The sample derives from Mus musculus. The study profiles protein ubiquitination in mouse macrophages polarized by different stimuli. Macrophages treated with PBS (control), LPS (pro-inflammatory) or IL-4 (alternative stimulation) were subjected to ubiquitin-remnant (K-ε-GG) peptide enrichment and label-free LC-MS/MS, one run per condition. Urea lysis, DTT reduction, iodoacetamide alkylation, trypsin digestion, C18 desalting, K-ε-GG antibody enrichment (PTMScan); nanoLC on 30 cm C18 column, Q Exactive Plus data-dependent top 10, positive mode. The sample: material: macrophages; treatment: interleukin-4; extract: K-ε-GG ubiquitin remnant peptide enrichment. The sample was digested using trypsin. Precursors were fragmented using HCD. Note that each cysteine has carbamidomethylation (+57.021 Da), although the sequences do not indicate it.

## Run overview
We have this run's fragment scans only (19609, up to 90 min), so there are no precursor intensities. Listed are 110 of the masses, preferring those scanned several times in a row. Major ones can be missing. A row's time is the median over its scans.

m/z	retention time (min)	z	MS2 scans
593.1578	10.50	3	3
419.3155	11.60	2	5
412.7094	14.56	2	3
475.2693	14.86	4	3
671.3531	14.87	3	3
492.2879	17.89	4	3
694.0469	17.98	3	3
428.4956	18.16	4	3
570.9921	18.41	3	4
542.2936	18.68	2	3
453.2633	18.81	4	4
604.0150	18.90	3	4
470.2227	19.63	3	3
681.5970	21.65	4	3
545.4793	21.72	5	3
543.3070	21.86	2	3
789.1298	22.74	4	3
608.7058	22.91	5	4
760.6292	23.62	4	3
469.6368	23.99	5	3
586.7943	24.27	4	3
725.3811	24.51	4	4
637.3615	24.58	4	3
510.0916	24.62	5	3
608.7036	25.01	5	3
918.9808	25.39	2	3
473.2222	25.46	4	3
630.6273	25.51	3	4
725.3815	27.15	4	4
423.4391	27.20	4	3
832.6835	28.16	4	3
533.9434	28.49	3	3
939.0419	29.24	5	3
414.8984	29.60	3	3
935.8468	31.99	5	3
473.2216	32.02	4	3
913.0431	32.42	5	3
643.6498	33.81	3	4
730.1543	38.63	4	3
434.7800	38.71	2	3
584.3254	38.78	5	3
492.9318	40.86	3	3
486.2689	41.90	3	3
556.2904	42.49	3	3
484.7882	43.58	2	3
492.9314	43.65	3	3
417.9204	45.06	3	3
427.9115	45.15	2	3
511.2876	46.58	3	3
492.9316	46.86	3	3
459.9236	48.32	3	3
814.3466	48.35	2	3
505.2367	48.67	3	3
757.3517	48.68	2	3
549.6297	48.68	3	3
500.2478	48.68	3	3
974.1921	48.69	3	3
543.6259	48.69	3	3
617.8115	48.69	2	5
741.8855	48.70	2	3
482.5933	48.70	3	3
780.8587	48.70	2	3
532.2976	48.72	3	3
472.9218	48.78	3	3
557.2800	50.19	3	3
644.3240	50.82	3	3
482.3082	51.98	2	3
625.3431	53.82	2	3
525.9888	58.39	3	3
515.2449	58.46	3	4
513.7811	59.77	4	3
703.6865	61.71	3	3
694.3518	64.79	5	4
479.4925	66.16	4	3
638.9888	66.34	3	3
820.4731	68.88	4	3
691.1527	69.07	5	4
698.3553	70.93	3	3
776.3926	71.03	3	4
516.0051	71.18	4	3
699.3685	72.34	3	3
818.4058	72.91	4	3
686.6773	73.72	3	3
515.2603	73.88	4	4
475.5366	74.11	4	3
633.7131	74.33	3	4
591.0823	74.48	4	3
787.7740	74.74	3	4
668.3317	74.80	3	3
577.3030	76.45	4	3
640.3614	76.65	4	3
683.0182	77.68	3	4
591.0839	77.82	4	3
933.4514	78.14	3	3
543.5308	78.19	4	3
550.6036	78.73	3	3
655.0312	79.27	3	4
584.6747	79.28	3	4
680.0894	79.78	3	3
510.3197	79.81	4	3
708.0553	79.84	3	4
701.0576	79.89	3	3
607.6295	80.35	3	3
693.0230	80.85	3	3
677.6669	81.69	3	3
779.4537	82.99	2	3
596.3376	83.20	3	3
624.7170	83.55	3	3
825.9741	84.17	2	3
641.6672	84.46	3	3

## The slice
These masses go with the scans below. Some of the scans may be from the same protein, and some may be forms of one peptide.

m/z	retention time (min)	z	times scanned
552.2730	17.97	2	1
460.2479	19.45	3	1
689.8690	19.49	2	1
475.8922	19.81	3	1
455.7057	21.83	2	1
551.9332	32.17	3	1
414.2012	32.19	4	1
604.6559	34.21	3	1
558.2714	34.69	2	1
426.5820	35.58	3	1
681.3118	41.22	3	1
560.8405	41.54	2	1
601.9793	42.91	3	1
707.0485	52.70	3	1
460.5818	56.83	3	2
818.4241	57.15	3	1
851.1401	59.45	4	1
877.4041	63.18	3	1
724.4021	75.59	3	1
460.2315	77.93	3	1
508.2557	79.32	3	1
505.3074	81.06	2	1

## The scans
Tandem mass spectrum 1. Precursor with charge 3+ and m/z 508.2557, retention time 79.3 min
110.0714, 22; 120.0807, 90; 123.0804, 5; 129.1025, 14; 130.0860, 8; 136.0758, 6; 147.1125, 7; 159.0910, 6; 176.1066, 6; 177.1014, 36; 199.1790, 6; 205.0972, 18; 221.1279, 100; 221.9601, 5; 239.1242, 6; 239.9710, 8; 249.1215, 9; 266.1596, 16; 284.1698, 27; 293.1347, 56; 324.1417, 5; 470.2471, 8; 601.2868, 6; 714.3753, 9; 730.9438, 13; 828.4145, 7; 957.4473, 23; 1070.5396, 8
Matched peaks: 221.1279 (a2+) | 120.0807 (immonium F) | 177.1014 (internal FG-CO) | 284.1698 (y2+) | 957.4473 (y7+) | 110.0714 (immonium H) | 205.0972 (internal FG) | 266.1596 (y2-H2O+) | 129.1025 (y1-H2O+) | 249.1215 (b2+) | 714.3753 (y5+) | 1070.5396 (y8+) | 470.2471 (y3+) | 130.0860 (y1-NH3+) | 147.1125 (y1+) | 828.4145 (y6+) | 159.0910 (immonium W) | 601.2868 (y4+) | 324.1417 (internal WH)
Suggested sequence: TFGFIENLMWHK
Assignment confidence: 99%
Other candidates: nothing close
Protein: Zinc finger protein 865 (Znf865, Q3U3I9)

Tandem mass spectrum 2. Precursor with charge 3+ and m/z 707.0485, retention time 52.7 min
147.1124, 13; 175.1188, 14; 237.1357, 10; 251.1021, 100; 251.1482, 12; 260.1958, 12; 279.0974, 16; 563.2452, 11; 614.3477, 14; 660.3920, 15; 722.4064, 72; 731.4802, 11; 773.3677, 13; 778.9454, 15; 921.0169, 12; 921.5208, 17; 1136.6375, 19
Matched peaks: 251.1021 (a2+) | 722.4064 (y12++) | 1136.6375 (y9+) | 921.5208 (y16++ iso1) | 279.0974 (b2+) | 660.3920 (y6+) | 778.9454 (y13++) | 614.3477 (y16+++) | 147.1124 (y1+) | 260.1958 (y2+) | 921.0169 (y16++) | 251.1482 (internal LH) | 563.2452 (b5+) | 237.1357 (internal HV)
Suggested sequence: DYGNLLHVAPHK(gg)TGLELK
Assignment confidence: 90%
Other candidates: nothing close
Protein: Holliday junction recognition protein (Hjurp, Q6PG16)

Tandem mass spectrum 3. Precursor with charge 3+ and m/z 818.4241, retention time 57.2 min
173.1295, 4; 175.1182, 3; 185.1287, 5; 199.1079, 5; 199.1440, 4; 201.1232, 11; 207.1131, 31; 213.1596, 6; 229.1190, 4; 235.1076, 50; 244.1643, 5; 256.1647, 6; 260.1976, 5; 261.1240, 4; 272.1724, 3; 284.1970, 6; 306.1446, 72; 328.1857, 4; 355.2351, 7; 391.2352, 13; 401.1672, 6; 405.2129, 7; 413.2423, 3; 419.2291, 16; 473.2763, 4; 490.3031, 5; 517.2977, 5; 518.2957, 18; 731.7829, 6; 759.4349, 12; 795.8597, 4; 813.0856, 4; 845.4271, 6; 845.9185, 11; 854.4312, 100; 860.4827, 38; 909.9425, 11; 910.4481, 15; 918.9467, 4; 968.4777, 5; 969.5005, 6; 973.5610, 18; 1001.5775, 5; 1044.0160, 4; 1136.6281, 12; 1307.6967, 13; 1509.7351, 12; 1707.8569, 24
Matched peaks: 854.4312 (y14++) | 306.1446 (b3+) | 235.1076 (b2+) | 860.4827 (y6+) | 207.1131 (a2+) | 1707.8569 (y14+) | 518.2957 (b5+) | 973.5610 (y7+) | 419.2291 (b4+) | 910.4481 (y15-NH3++) | 391.2352 (a4+) | 1307.6967 (y10+) | 759.4349 (y5+) | 1136.6281 (y8+) | 845.9185 (y14-NH3++) | 909.9425 (y15-H2O++) | 201.1232 (internal VE-CO) | 355.2351 (internal AALV) | 284.1970 (internal ALV) | 256.1647 (internal AAL) | 401.1672 (internal PTSD) | 845.4271 (y14-H2O++) | 213.1596 (internal LV) | 199.1079 (internal PT) | 490.3031 (a5+) | 185.1287 (internal AL) | 517.2977 (y4+) | 260.1976 (y2+) | 968.4777 (y16++) | 199.1440 (internal VV) | 229.1190 (internal VE) | 918.9467 (y15++) | 328.1857 (internal VVE)
Suggested sequence: YAALVVEPTSDGNYITK(gg)QELK
Assignment confidence: 99%
Other candidates: nothing close
Protein: DNA polymerase alpha catalytic subunit (Pola1, P33609)

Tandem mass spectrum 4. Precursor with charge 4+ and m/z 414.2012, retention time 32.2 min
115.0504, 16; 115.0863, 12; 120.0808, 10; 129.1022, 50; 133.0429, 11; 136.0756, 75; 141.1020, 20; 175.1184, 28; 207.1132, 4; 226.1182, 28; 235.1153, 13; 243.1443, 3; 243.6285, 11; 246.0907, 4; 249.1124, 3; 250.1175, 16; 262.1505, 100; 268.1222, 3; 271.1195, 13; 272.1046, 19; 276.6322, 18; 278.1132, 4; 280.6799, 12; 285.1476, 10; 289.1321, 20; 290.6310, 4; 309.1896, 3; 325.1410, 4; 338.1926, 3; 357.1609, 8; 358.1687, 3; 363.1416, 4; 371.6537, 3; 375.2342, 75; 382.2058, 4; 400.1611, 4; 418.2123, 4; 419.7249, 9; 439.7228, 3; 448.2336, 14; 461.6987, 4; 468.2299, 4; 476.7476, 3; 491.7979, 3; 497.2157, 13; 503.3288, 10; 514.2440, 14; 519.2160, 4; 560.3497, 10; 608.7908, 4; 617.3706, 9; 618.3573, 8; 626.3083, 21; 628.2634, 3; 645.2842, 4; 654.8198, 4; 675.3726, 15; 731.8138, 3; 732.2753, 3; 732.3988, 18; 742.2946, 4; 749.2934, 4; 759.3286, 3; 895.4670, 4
Matched peaks: 262.1505 (y2+) | 136.0756 (immonium Y) | 375.2342 (y3+) | 226.1182 (internal PQ) | 175.1184 (y1+) | 289.1321 (b2+) | 272.1046 (b2-NH3+) | 732.3988 (y5+) | 250.1175 (internal NY-CO) | 514.2440 (b4+) | 448.2336 (y6++) | 497.2157 (b4-NH3+) | 271.1195 (b2-H2O+) | 133.0429 (a1+) | 617.3706 (y4+) | 357.1609 (internal PQM) | 519.2160 (b8++) | 246.0907 (internal MN) | 645.2842 (b5+) | 749.2934 (internal PQMNYD) | 278.1132 (internal NY) | 742.2946 (b6-NH3+) | 895.4670 (y6+) | 461.6987 (b7++) | 439.7228 (y6-NH3++) | 759.3286 (b6+) | 371.6537 (b6-NH3++) | 249.1124 (b4-NH3++) | 628.2634 (b5-NH3+) | 358.1687 (internal DK(gg)) | 309.1896 (y4++)
Suggested sequence: CKPQMNYDK(gg)LSR
Assignment confidence: 99%
Other candidates: nothing close
Protein: ETS translocation variant 3 (Etv3, Q8R4Z4) (or a close relative)

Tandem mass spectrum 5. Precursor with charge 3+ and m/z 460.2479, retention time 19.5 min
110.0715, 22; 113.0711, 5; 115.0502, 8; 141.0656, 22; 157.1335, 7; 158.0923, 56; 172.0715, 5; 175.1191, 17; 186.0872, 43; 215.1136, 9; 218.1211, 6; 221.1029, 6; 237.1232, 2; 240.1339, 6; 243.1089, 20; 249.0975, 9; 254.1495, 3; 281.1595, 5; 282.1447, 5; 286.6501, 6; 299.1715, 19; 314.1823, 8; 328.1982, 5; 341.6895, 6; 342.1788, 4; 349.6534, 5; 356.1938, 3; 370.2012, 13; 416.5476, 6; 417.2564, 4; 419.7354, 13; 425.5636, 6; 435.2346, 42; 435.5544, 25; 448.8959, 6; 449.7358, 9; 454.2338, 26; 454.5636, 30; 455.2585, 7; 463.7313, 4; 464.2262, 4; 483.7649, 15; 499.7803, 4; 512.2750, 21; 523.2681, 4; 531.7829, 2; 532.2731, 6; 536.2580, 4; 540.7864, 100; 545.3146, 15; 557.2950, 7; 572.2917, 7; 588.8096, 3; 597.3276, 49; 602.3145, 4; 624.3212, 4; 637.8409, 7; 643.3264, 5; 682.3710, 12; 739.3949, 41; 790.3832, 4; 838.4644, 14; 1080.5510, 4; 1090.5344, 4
Matched peaks: 540.7864 (y10++) | 158.0923 (a2+) | 597.3276 (y11++) | 186.0872 (b2+) | 739.3949 (y5+) | 110.0715 (immonium H) | 512.2750 (y9++) | 243.1089 (internal GGGA) | 299.1715 (b3+) | 175.1191 (y1+) | 483.7649 (y8++) | 545.3146 (y3+) | 838.4644 (y6+) | 419.7354 (y6++) | 370.2012 (y5++) | 682.3710 (y4+) | 115.0502 (internal GG) | 455.2585 (y7++) | 341.6895 (y4++) | 532.2731 (y10-NH3++) | 282.1447 (b3-NH3+) | 281.1595 (b3-H2O+) | 172.0715 (internal GGG) | 328.1982 (a4+) | 417.2564 (y2+) | 356.1938 (b4+) | 588.8096 (y11-NH3++)
Suggested sequence: NALGGGAVGHQK(gg)R
Assignment confidence: 99%
Other candidates: nothing close
Protein: ETS translocation variant 3 (Etv3, Q8R4Z4)

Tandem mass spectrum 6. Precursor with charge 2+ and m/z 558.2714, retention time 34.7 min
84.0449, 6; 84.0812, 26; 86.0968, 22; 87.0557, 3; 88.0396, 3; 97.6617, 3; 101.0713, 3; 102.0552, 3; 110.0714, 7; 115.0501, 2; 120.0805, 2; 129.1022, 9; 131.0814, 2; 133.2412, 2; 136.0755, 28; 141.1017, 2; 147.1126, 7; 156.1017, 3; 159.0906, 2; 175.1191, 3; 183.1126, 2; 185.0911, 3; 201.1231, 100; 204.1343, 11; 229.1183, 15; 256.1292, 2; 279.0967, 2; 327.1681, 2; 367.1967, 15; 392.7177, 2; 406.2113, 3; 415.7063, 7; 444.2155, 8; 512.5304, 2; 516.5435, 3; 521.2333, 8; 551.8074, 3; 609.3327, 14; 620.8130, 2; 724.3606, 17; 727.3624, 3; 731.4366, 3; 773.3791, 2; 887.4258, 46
Matched peaks: 201.1231 (a2+) | 887.4258 (y6+) | 136.0755 (immonium Y) | 84.0812 (immonium K-NH3) | 86.0968 (immonium L/I) | 724.3606 (y5+) | 229.1183 (b2+) | 367.1967 (y3+) | 609.3327 (y4+) | 204.1343 (y2+) | 129.1022 (y1-H2O+) | 444.2155 (y6++) | 521.2333 (internal YDK(gg)) | 147.1126 (y1+) | 88.0396 (a1+) | 279.0967 (internal YD)
Suggested sequence: DIYDK(gg)YGK
Assignment confidence: 99%
Other candidates: nothing close
Protein: Isoform B of DnaJ homolog subfamily B member 6 (Dnajb6, O54946-2) (or a close relative)

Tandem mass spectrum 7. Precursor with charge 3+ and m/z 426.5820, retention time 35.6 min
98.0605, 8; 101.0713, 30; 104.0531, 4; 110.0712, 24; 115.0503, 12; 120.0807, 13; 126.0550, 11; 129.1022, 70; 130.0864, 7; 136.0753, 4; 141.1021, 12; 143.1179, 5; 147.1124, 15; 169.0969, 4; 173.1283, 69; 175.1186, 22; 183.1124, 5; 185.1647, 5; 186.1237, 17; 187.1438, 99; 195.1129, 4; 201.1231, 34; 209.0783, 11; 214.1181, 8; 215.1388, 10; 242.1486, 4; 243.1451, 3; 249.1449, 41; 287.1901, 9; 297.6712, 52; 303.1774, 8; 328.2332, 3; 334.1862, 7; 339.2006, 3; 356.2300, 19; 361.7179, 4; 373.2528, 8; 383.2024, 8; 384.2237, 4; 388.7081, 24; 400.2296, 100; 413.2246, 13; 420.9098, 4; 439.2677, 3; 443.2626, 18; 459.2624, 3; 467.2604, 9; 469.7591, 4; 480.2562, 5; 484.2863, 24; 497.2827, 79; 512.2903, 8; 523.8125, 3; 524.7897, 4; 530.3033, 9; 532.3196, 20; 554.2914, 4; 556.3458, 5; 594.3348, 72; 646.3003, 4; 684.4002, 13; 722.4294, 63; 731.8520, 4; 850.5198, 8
Matched peaks: 400.2296 (y4+) | 497.2827 (y5+) | 594.3348 (y6+) | 173.1283 (a2+) | 297.6712 (y6++) | 249.1449 (y5++) | 201.1231 (b2+) | 101.0713 (immonium Q) | 484.2863 (internal K(gg)LQ) | 175.1186 (y1+) | 356.2300 (internal IK(gg)) | 443.2626 (b3+) | 684.4002 (b5+) | 141.1021 (internal PA-CO) | 303.1774 (y3+) | 383.2024 (y4-NH3+) | 183.1124 (b2-H2O+) | 480.2562 (y5-NH3+) | 556.3458 (b4+) | 195.1129 (internal PP) | 169.0969 (internal PA) | 420.9098 (precursor-NH3+++) | 242.1486 (internal LQ) | 328.2332 (internal IK(gg)-CO) | 339.2006 (internal LQP)
Suggested sequence: SIK(gg)LQPPPAGR
Assignment confidence: 99%
Other candidates: nothing close
Protein: ETS translocation variant 3 (Etv3, Q8R4Z4)

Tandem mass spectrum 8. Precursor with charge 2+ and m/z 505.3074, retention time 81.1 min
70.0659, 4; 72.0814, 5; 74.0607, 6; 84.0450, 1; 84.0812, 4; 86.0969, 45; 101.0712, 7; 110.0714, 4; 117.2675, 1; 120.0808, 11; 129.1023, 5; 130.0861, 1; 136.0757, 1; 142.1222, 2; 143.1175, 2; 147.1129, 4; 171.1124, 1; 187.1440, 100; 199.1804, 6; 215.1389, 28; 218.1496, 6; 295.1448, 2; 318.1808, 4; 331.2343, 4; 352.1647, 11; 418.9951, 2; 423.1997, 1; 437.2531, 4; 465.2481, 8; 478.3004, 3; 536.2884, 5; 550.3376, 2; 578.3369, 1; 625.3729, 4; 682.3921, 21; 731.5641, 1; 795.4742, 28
Matched peaks: 187.1440 (a2+) | 86.0969 (immonium L/I) | 215.1389 (b2+) | 795.4742 (y7+) | 682.3921 (y6+) | 120.0808 (immonium F) | 352.1647 (internal GFF) | 465.2481 (internal IGFF) | 74.0607 (a1+) | 218.1496 (y2+) | 129.1023 (y1-H2O+) | 331.2343 (y3+) | 147.1129 (y1+) | 625.3729 (y5+) | 318.1808 (internal IGF) | 84.0812 (immonium K-NH3) | 478.3004 (y4+) | 143.1175 (internal IG-CO) | 295.1448 (internal FF) | 171.1124 (internal IG) | 130.0861 (y1-NH3+)
Suggested sequence: TLIGFFLAK
Assignment confidence: 99%
Other candidates: nothing close
Protein: DNA polymerase alpha catalytic subunit (Pola1, P33609)

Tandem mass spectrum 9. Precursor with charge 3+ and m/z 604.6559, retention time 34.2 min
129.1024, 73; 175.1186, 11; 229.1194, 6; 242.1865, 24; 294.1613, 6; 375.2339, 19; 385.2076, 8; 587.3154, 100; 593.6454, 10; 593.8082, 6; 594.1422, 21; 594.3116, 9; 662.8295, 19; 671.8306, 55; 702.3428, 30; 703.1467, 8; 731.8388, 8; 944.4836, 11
Matched peaks: 587.3154 (y5+) | 671.8306 (y11++) | 702.3428 (y6+) | 242.1865 (b2+) | 662.8295 (y11-H2O++) | 375.2339 (y3+) | 944.4836 (y7+) | 175.1186 (y1+) | 294.1613 (y5++) | 229.1194 (internal VE)
Suggested sequence: IKVEPATEK(gg)DPDSLR
Assignment confidence: 99%
Other candidates: nothing close
Protein: ETS translocation variant 3 (Etv3, Q8R4Z4)

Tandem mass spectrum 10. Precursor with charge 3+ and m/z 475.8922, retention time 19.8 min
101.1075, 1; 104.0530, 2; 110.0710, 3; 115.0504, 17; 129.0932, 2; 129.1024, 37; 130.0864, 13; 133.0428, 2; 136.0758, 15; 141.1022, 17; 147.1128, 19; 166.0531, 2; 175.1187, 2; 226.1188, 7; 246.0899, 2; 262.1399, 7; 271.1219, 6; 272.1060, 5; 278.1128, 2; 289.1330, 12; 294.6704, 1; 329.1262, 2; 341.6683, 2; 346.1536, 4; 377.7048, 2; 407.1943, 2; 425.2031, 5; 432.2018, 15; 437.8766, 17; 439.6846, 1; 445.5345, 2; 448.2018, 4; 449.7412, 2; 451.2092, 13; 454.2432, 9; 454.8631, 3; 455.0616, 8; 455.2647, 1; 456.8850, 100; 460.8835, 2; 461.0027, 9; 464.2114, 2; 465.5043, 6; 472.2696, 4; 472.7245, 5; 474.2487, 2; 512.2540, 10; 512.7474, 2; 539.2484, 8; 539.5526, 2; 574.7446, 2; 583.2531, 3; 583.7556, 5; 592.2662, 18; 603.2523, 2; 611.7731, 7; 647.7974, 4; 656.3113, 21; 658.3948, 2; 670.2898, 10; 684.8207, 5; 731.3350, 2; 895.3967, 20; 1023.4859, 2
Matched peaks: 129.1024 (y1-H2O+) | 895.3967 (y7+) | 147.1128 (y1+) | 592.2662 (y9++) | 136.0758 (immonium Y) | 130.0864 (y1-NH3+) | 670.2898 (y5+) | 512.2540 (y8++) | 539.2484 (y4+) | 262.1399 (y2+) | 425.2031 (y3+) | 583.7556 (y9-NH3++) | 448.2018 (y7++) | 583.2531 (y9-H2O++) | 104.0530 (immonium M) | 1023.4859 (y8+) | 133.0428 (immonium C(cam)) | 407.1943 (y3-H2O+) | 439.6846 (y7-NH3++) | 101.1075 (immonium K)
Suggested sequence: K(gg)CKPQMNYDK
Assignment confidence: 65%
Other candidates: KCK(gg)PQMNYDK (30%)
Protein: ETS translocation variant 3 (Etv3, Q8R4Z4) (or a close relative)

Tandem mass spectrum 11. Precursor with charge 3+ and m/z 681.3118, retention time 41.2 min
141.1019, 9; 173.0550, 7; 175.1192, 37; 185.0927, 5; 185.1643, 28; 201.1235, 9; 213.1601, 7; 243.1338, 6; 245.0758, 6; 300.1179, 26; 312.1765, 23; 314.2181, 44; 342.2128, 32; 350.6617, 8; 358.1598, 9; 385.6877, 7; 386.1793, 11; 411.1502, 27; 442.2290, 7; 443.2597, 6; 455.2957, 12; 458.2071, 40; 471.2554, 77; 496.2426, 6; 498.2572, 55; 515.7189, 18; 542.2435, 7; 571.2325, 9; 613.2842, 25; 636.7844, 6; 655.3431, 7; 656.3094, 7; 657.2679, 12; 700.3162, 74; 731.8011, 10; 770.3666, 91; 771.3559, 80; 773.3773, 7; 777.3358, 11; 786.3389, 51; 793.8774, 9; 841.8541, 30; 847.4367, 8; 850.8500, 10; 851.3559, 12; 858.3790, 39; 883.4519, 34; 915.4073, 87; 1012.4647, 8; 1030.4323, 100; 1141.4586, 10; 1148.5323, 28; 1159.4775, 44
Matched peaks: 1030.4323 (y9+) | 770.3666 (b6+) | 915.4073 (y8+) | 771.3559 (y6+) | 471.2554 (b3+) | 700.3162 (y5+) | 498.2572 (y3+) | 786.3389 (y14++) | 314.2181 (a2+) | 1159.4775 (y10+) | 458.2071 (y8++) | 858.3790 (y7+) | 175.1192 (y1+) | 883.4519 (b7+) | 342.2128 (b2+) | 841.8541 (y15-H2O++) | 300.1179 (internal PSD) | 613.2842 (y4+) | 312.1765 (y2+) | 515.7189 (y9++) | 657.2679 (internal PSDLED) | 386.1793 (y6++) | 777.3358 (y14-H2O++) | 1141.4586 (y10-H2O+) | 358.1598 (internal DLE) | 571.2325 (y10-H2O++) | 350.6617 (y5++) | 385.6877 (b6++) | 655.3431 (b5+) | 173.0550 (internal DG) | 542.2435 (internal PSDLE) | 442.2290 (b7++) | 636.7844 (y11++) | 443.2597 (a3+) | 243.1338 (internal LE) | 245.0758 (internal ED) | 185.0927 (internal PS)
Suggested sequence: K(gg)VEPSDLEDGSASDWHR
Assignment confidence: 99%
Other candidates: nothing close
Protein: ETS translocation variant 3 (Etv3, Q8R4Z4)

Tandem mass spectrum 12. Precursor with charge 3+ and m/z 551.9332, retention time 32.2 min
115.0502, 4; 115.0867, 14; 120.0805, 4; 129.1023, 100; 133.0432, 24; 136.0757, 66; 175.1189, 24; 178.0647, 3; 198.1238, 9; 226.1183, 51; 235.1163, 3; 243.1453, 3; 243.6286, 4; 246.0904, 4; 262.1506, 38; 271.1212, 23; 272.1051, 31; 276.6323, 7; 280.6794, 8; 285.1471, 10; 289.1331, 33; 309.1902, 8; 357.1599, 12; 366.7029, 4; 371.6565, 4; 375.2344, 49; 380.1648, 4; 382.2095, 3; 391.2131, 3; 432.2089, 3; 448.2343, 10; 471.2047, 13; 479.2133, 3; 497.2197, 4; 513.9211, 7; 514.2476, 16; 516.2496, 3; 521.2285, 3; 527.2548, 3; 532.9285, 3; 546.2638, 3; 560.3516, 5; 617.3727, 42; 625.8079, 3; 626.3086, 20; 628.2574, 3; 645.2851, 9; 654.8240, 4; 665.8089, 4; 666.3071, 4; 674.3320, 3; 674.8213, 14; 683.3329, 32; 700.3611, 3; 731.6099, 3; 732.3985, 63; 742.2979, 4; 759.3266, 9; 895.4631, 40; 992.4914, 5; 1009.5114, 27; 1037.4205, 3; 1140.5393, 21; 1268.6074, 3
Same neutral mass as scan 4, at another charge and at about the same time. The peaks in common include scan 4's y1+, y2+, y3+, y4+, y4++, y5+, y6+ and y6++.
Matched peaks: 136.0757 (immonium Y) | 732.3985 (y5+) | 226.1183 (internal PQ) | 375.2344 (y3+) | 617.3727 (y4+) | 895.4631 (y6+) | 262.1506 (y2+) | 289.1331 (b2+) | 683.3329 (y10++) | 272.1051 (b2-NH3+) | 1009.5114 (y7+) | 133.0432 (a1+) | 175.1189 (y1+) | 271.1212 (b2-H2O+) | 1140.5393 (y8+) | 514.2476 (b4+) | 674.8213 (y10-NH3++) | 471.2047 (internal PQMN) | 357.1599 (internal PQM) | 448.2343 (y6++) | 645.2851 (b5+) | 759.3266 (b6+) | 198.1238 (internal PQ-CO) | 309.1902 (y4++) | 497.2197 (b4-NH3+) | 366.7029 (y5++) | 742.2979 (b6-NH3+) | 371.6565 (b6-NH3++) | 380.1648 (b6++) | 246.0904 (internal MN) | 628.2574 (b5-NH3+) | 674.3320 (y10-H2O++) | 1268.6074 (y9+) | 1037.4205 (b8+)
Suggested sequence: CKPQMNYDK(gg)LSR
Assignment confidence: 95%
Other candidates: nothing close
Protein: ETS translocation variant 3 (Etv3, Q8R4Z4) (or a close relative)

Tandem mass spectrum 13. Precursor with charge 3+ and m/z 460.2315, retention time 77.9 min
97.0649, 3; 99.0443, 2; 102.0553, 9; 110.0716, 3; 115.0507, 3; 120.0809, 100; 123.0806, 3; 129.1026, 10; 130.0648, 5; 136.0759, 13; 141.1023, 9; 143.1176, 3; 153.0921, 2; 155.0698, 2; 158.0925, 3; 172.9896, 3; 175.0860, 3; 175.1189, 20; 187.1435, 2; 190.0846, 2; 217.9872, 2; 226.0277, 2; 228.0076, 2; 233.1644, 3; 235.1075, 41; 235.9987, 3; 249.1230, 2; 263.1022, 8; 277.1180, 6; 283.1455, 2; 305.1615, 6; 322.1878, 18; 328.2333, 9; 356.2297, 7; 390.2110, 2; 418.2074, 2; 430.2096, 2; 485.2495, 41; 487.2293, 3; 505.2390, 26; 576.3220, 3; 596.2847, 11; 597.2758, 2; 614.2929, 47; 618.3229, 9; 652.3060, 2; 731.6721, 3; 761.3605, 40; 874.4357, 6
Matched peaks: 120.0809 (immonium F) | 614.2929 (y4+) | 235.1075 (a2+) | 485.2495 (y3+) | 761.3605 (y5+) | 505.2390 (b3+) | 175.1189 (y1+) | 322.1878 (y2+) | 136.0759 (immonium Y) | 596.2847 (y4-H2O+) | 102.0553 (immonium E) | 618.3229 (b4+) | 328.2333 (internal K(gg)I-CO) | 263.1022 (b2+) | 356.2297 (internal K(gg)I) | 305.1615 (y2-NH3+) | 277.1180 (internal FE) | 487.2293 (b3-H2O+) | 158.0925 (y1-NH3+) | 249.1230 (internal FE-CO) | 390.2110 (internal FK(gg))
Suggested sequence: DFK(gg)IFEYFR
Assignment confidence: 99%
Other candidates: nothing close
Protein: H(+)/Cl(-) exchange transporter 7 (Clcn7, O70496)

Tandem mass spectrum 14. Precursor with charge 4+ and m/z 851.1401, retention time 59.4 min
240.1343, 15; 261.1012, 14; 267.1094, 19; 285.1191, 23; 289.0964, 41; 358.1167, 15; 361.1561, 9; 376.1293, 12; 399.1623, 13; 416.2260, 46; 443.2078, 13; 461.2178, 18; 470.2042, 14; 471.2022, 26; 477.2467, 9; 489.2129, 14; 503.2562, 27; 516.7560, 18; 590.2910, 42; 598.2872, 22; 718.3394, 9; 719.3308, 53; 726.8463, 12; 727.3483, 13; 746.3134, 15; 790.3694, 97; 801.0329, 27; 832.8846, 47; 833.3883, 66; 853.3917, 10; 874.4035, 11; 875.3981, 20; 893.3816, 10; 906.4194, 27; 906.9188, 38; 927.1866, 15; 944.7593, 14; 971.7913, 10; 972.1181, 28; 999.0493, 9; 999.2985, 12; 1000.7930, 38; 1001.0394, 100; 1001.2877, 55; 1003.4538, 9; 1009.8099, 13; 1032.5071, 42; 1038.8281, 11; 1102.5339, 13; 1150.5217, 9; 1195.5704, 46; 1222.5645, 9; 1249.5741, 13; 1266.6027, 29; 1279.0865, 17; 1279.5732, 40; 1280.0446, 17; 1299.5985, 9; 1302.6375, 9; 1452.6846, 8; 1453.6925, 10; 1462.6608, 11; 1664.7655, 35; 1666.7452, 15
Matched peaks: 790.3694 (y8+) | 833.3883 (y30++++) | 719.3308 (y7+) | 832.8846 (y14++) | 416.2260 (y4+) | 1195.5704 (y10+) | 590.2910 (y6+) | 1032.5071 (y9+) | 289.0964 (b3+) | 906.9188 (y15++ iso1) | 1664.7655 (y14+) | 1266.6027 (y11+) | 972.1181 (y26+++ iso1) | 503.2562 (y5+) | 906.4194 (y15++) | 471.2022 (b5-H2O+) | 598.2872 (y10++) | 875.3981 (internal PDWAYK(gg)) | 461.2178 (a5+) | 516.7560 (y9++) | 358.1167 (b4-H2O+) | 470.2042 (internal PDWA) | 261.1012 (a3+) | 489.2129 (b5+) | 727.3483 (y12++ iso1) | 1249.5741 (y11-NH3+) | 726.8463 (y12++) | 376.1293 (b4+) | 1462.6608 (b15+) | 1453.6925 (y12+ iso1) | 971.7913 (y26+++) | 718.3394 (y12-NH3++) | 1299.5985 (b14+) | 477.2467 (internal AYK(gg)) | 361.1561 (internal CSI) | 1452.6846 (y12+)
Suggested sequence: AGCSIVEKPEGGGGYQFPDWAYK(gg)AESSPGSR
Assignment confidence: 99%
Other candidates: nothing close
Protein: ETS translocation variant 3 (Etv3, Q8R4Z4)

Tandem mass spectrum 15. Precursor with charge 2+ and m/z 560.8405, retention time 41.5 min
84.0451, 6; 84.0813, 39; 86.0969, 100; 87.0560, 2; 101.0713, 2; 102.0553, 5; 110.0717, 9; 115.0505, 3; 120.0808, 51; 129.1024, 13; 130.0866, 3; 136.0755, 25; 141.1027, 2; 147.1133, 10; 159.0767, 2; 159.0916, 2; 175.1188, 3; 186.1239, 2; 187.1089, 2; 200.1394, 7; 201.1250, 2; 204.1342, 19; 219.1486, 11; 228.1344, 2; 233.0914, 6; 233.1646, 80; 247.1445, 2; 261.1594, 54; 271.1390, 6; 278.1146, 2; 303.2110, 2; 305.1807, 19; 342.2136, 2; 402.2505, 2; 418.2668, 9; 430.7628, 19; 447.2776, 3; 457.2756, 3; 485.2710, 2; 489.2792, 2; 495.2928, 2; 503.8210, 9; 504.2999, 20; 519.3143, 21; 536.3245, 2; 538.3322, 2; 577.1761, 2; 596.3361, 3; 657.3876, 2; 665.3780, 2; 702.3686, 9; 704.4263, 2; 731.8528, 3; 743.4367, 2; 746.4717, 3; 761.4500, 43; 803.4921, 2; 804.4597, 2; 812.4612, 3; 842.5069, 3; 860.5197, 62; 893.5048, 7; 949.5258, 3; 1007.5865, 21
Matched peaks: 86.0969 (immonium L/I) | 233.1646 (a2+) | 860.5197 (y7+) | 261.1594 (b2+) | 120.0808 (immonium F) | 761.4500 (y6+) | 84.0813 (immonium K-NH3) | 519.3143 (y5+) | 1007.5865 (y8+) | 504.2999 (y8++) | 430.7628 (y7++) | 129.1024 (y1-H2O+) | 219.1486 (internal FV-CO) | 147.1133 (y1+) | 130.0866 (y1-NH3+) | 842.5069 (y7-H2O+) | 489.2792 (internal FVK(gg)) | 743.4367 (y6-H2O+) | 247.1445 (internal FV) | 495.2928 (y8-H2O++) | 342.2136 (b3-H2O+)
Suggested sequence: LFVK(gg)LATSK
Assignment confidence: 95%
Other candidates: nothing close
Protein: Proline-serine-threonine phosphatase-interacting protein 2 (Pstpip2, Q99M15)

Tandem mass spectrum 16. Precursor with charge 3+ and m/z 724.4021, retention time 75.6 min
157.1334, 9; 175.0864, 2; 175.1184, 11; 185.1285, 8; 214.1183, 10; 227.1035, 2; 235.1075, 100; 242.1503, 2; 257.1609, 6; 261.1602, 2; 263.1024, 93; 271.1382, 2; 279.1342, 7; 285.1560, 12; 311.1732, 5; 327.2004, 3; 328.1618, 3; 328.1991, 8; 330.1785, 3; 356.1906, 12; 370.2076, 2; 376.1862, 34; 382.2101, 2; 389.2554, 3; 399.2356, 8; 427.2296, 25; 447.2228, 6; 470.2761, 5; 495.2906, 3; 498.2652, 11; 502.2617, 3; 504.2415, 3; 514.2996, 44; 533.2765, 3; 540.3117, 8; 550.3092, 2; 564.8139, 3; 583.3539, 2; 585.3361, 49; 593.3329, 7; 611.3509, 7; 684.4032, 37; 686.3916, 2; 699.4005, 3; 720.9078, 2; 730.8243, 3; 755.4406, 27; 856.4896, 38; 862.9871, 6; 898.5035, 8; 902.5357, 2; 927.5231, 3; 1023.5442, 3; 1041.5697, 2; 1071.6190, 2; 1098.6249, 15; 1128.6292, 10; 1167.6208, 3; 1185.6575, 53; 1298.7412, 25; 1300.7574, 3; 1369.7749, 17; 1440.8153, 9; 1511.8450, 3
Matched peaks: 235.1075 (a2+) | 263.1024 (b2+) | 1185.6575 (y10+) | 585.3361 (y5+) | 514.2996 (y4+) | 856.4896 (y8+) | 684.4032 (y6+) | 376.1862 (b3+) | 755.4406 (y7+) | 1298.7412 (y11+) | 1369.7749 (y12+) | 1098.6249 (y9+) | 285.1560 (internal AGGV) | 175.1184 (y1+) | 214.1183 (internal GGV) | 157.1334 (internal LA-CO) | 1440.8153 (y13+) | 898.5035 (y18++) | 399.2356 (y3-H2O+) | 185.1285 (internal LA) | 593.3329 (y10++) | 447.2228 (b4+) | 862.9871 (y17++) | 1511.8450 (y14+) | 504.2415 (b5+) | 502.2617 (internal SK(gg)TA) | 327.2004 (internal AAAI) | 330.1785 (internal SK(gg)) | 261.1602 (internal FL) | 242.1503 (internal LAG) | 720.9078 (y13++)
Suggested sequence: DFLAGGVAAAISK(gg)TAVAPIER
Assignment confidence: 99%
Other candidates: nothing close
Protein: ADP/ATP translocase 2 (Slc25a5, P51881)

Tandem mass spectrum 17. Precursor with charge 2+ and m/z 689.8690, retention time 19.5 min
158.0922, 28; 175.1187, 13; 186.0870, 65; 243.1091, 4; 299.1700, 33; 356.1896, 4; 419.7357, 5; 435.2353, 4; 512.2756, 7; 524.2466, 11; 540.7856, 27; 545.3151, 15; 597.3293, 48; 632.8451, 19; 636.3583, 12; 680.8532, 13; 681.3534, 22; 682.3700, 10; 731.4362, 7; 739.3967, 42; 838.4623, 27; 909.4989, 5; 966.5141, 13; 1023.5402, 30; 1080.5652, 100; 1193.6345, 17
Same neutral mass as scan 5, at another charge and at about the same time. The peaks in common include that scan's y3+, y4+, y5+, y6+, y6++, y9++, y10++ and y11++.
Matched peaks: 1080.5652 (y10+) | 186.0870 (b2+) | 597.3293 (y11++) | 739.3967 (y5+) | 299.1700 (b3+) | 1023.5402 (y9+) | 158.0922 (a2+) | 540.7856 (y10++) | 838.4623 (y6+) | 681.3534 (precursor-NH3++) | 632.8451 (y12++) | 1193.6345 (y11+) | 545.3151 (y3+) | 175.1187 (y1+) | 966.5141 (y8+) | 680.8532 (precursor-H2O++) | 524.2466 (b7-NH3+) | 682.3700 (y4+) | 512.2756 (y9++) | 909.4989 (y7+) | 419.7357 (y6++) | 243.1091 (internal GGGA) | 356.1896 (b4+)
Suggested sequence: NALGGGAVGHQK(gg)R
Assignment confidence: 99%
Other candidates: nothing close
Protein: ETS translocation variant 3 (Etv3, Q8R4Z4)

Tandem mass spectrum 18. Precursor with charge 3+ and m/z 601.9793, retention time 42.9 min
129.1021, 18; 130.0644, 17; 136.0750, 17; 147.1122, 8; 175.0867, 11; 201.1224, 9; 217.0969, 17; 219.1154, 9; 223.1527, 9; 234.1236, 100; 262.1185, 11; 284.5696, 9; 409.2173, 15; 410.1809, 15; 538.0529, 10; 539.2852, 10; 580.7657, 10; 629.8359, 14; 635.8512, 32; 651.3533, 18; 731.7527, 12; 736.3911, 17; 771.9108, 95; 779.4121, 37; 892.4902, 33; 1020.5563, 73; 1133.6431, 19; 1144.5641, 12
Matched peaks: 234.1236 (a2+) | 771.9108 (y12++) | 1020.5563 (y7+) | 779.4121 (y5+) | 892.4902 (y6+) | 635.8512 (y9++) | 1133.6431 (y8+) | 651.3533 (y4+) | 136.0750 (immonium Y) | 736.3911 (y11++) | 409.2173 (y3+) | 262.1185 (b2+)
Suggested sequence: NFASNHIQLQK(gg)YAR
Assignment confidence: 99%
Other candidates: nothing close
Protein: Cytoplasmic polyadenylation element-binding protein 4 (Cpeb4, Q7TN98)

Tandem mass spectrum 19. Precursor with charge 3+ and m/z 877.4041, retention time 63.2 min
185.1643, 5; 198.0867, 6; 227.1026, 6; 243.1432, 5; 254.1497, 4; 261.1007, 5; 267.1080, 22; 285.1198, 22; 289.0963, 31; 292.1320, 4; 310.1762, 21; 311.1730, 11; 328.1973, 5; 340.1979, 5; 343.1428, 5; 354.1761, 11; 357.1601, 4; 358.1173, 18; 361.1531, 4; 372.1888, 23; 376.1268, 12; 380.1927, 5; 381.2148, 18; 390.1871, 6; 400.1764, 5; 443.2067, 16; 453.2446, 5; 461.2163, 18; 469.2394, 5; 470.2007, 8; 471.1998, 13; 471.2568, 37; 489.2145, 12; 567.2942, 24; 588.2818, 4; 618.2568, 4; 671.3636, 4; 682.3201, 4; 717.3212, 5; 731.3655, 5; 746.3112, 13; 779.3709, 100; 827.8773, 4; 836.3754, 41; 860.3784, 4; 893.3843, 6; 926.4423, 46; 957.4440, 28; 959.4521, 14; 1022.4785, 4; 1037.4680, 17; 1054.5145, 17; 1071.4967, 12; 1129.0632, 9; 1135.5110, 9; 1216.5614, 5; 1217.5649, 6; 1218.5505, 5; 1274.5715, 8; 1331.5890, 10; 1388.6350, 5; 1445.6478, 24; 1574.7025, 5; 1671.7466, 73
Against scan 14, the neutral mass is about 771.34 Da lighter. Shared peaks include scan 14's b3+, b4+ and b5+.
Matched peaks: 779.3709 (y6+) | 1671.7466 (y15+) | 926.4423 (y7+) | 836.3754 (y15++) | 471.2568 (internal VEK(gg)) | 289.0963 (b3+) | 957.4440 (y16++) | 1445.6478 (y13+) | 567.2942 (y4+) | 372.1888 (internal EK(gg)) | 310.1762 (y2+) | 381.2148 (y3+) | 358.1173 (b4-H2O+) | 461.2163 (a5+) | 1037.4680 (y8-NH3+) | 1054.5145 (y8+) | 959.4521 (b8+) | 471.1998 (b5-H2O+) | 1071.4967 (y18++) | 489.2145 (b5+) | 376.1268 (b4+) | 354.1761 (internal EK(gg)-H2O) | 1331.5890 (y11+) | 1274.5715 (y10+) | 470.2007 (internal PDWA) | 227.1026 (internal PE) | 1217.5649 (y9+) | 390.1871 (y6++) | 1388.6350 (y12+) | 717.3212 (b7+) | 1574.7025 (y14+) | 453.2446 (internal VEK(gg)-H2O) | 261.1007 (a3+) | 340.1979 (internal K(gg)P) | 343.1428 (internal CSI-H2O) | 469.2394 (internal EK(gg)P) | 827.8773 (y15-NH3++) | 588.2818 (b6+) | 361.1531 (internal CSI) | 682.3201 (y5+)
Suggested sequence: AGCSIVEK(gg)PEGGGGYQFPDWAYK
Assignment confidence: 99%
Other candidates: nothing close
Protein: ETS translocation variant 3 (Etv3, Q8R4Z4)

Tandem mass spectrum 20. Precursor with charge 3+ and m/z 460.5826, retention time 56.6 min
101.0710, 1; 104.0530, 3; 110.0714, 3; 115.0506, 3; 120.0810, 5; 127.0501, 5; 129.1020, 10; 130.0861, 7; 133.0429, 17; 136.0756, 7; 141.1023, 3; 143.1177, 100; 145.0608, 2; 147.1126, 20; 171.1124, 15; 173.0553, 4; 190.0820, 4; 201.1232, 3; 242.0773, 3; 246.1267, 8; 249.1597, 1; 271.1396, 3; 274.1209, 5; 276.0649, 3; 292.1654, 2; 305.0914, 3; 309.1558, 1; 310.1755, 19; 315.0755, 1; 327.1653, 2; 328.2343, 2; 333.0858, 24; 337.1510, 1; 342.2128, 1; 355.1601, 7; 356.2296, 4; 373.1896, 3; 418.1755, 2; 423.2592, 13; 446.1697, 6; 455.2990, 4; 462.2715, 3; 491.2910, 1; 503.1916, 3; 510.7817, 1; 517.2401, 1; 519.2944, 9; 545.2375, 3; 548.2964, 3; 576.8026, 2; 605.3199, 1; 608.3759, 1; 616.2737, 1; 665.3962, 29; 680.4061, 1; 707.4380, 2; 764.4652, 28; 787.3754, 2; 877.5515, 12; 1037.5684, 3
Matched peaks: 143.1177 (a2+) | 665.3962 (y4+) | 764.4652 (y5+) | 333.0858 (internal GDC) | 147.1126 (y1+) | 310.1755 (y2+) | 133.0429 (immonium C(cam)) | 171.1124 (b2+) | 423.2592 (y3+) | 877.5515 (y6+) | 129.1020 (y1-H2O+) | 519.2944 (y7++) | 246.1267 (internal CL-CO) | 130.0861 (y1-NH3+) | 136.0756 (immonium Y) | 446.1697 (internal LGDC) | 274.1209 (internal CL) | 173.0553 (internal GD) | 356.2296 (internal K(gg)I) | 455.2990 (internal LVK(gg)) | 503.1916 (b5+) | 276.0649 (internal DC) | 373.1896 (internal CLV) | 145.0608 (internal GD-CO) | 292.1654 (y2-H2O+) | 576.8026 (y8++) | 328.2343 (internal K(gg)I-CO) | 616.2737 (b6+) | 605.3199 (y9++) | 342.2128 (internal VK(gg)) | 510.7817 (y7-NH3++)
Suggested sequence: GLGDCLVK(gg)IYK
Assignment confidence: 99%
Other candidates: nothing close
Protein: ADP/ATP translocase 2 (Slc25a5, P51881)

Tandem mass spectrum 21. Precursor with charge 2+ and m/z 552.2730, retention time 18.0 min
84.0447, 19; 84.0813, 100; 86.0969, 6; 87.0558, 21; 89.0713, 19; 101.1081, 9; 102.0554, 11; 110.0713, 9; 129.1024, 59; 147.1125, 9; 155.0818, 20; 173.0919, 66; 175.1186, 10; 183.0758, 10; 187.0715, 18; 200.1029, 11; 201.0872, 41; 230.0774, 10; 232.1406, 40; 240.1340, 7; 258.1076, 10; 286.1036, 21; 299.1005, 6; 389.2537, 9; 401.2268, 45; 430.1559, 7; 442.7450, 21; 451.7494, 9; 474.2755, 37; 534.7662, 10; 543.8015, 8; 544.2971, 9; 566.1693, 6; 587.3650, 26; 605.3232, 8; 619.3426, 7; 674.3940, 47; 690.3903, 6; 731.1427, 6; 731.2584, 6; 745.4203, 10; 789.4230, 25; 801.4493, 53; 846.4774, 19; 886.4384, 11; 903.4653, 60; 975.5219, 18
Matched peaks: 173.0919 (a2+) | 903.4653 (y7+) | 674.3940 (y5+) | 201.0872 (b2+) | 232.1406 (y2+) | 474.2755 (y3+) | 587.3650 (y4+) | 789.4230 (y6+) | 87.0558 (immonium N) | 84.0447 (immonium E-H2O) | 102.0554 (immonium E) | 886.4384 (y7-NH3+) | 183.0758 (b2-H2O+) | 175.1186 (y1+) | 430.1559 (b4+) | 86.0969 (immonium L/I)
Suggested sequence: AENDSIK(gg)GR
Assignment confidence: 99%
Other candidates: nothing close
Protein: Cytoplasmic polyadenylation element-binding protein 4 (Cpeb4, Q7TN98)

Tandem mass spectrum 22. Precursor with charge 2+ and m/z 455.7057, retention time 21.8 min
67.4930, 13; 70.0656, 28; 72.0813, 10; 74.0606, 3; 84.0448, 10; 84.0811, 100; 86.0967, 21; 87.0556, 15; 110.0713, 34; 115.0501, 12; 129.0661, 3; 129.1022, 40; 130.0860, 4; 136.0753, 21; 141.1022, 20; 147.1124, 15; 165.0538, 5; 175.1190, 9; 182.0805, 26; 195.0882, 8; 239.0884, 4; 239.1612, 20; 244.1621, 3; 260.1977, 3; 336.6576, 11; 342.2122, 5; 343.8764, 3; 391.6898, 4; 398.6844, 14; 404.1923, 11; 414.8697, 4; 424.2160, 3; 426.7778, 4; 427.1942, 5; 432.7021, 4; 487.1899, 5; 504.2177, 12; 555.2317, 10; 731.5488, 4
Matched peaks: none
Suggested sequence: unknown

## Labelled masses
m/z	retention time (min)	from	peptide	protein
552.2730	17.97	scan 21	AENDSIK(gg)GR	Cpeb4
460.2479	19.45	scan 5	NALGGGAVGHQK(gg)R	Etv3
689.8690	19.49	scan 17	NALGGGAVGHQK(gg)R	Etv3
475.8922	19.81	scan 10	K(gg)CKPQMNYDK (site uncertain)	Etv3 (or a close relative)
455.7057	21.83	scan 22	unlabelled	-
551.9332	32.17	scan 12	CKPQMNYDK(gg)LSR	Etv3 (or a close relative)
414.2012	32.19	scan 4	CKPQMNYDK(gg)LSR	Etv3 (or a close relative)
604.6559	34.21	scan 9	IKVEPATEK(gg)DPDSLR	Etv3
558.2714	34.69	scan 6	DIYDK(gg)YGK	Dnajb6 (or a close relative)
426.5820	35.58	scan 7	SIK(gg)LQPPPAGR	Etv3
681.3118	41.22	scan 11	K(gg)VEPSDLEDGSASDWHR	Etv3
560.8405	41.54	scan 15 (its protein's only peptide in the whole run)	LFVK(gg)LATSK	Pstpip2 (rests on one peptide)
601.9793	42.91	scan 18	NFASNHIQLQK(gg)YAR	Cpeb4
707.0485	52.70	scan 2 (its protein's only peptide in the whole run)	DYGNLLHVAPHK(gg)TGLELK	Hjurp (rests on one peptide)
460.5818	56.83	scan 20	GLGDCLVK(gg)IYK	Slc25a5
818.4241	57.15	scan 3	YAALVVEPTSDGNYITK(gg)QELK	Pola1
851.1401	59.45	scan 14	AGCSIVEKPEGGGGYQFPDWAYK(gg)AESSPGSR	Etv3
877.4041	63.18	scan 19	AGCSIVEK(gg)PEGGGGYQFPDWAYK	Etv3
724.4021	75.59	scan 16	DFLAGGVAAAISK(gg)TAVAPIER	Slc25a5
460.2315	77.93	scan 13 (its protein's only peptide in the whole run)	DFK(gg)IFEYFR	Clcn7 (rests on one peptide)
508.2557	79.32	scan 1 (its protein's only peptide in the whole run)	TFGFIENLMWHK	Znf865 (rests on one peptide)
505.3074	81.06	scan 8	TLIGFFLAK	Pola1

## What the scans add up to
- Scans 3 and 8: 2 peptides of DNA polymerase alpha catalytic subunit (Pola1, P33609). These scans cover residues 621-629 and 1059-1079 of its 1465 residues.
- Scans 4, 5, 7, 9, 10, 11, 12, 14, 17 and 19: 8 peptides of ETS translocation variant 3 (Etv3, Q8R4Z4). These scans cover residues 3-33, 80-92, 188-204, 213-225, 343-353 and 380-394 of its 513 residues. 2 of the peptides could also come from a close relative.
- Scans 16 and 20: 2 peptides of ADP/ATP translocase 2 (Slc25a5, P51881). These scans cover residues 11-31 and 156-166 of its 298 residues.
- Scans 18 and 21: 2 peptides of Cytoplasmic polyadenylation element-binding protein 4 (Cpeb4, Q7TN98). These scans cover residues 337-350 and 396-404 of its 729 residues.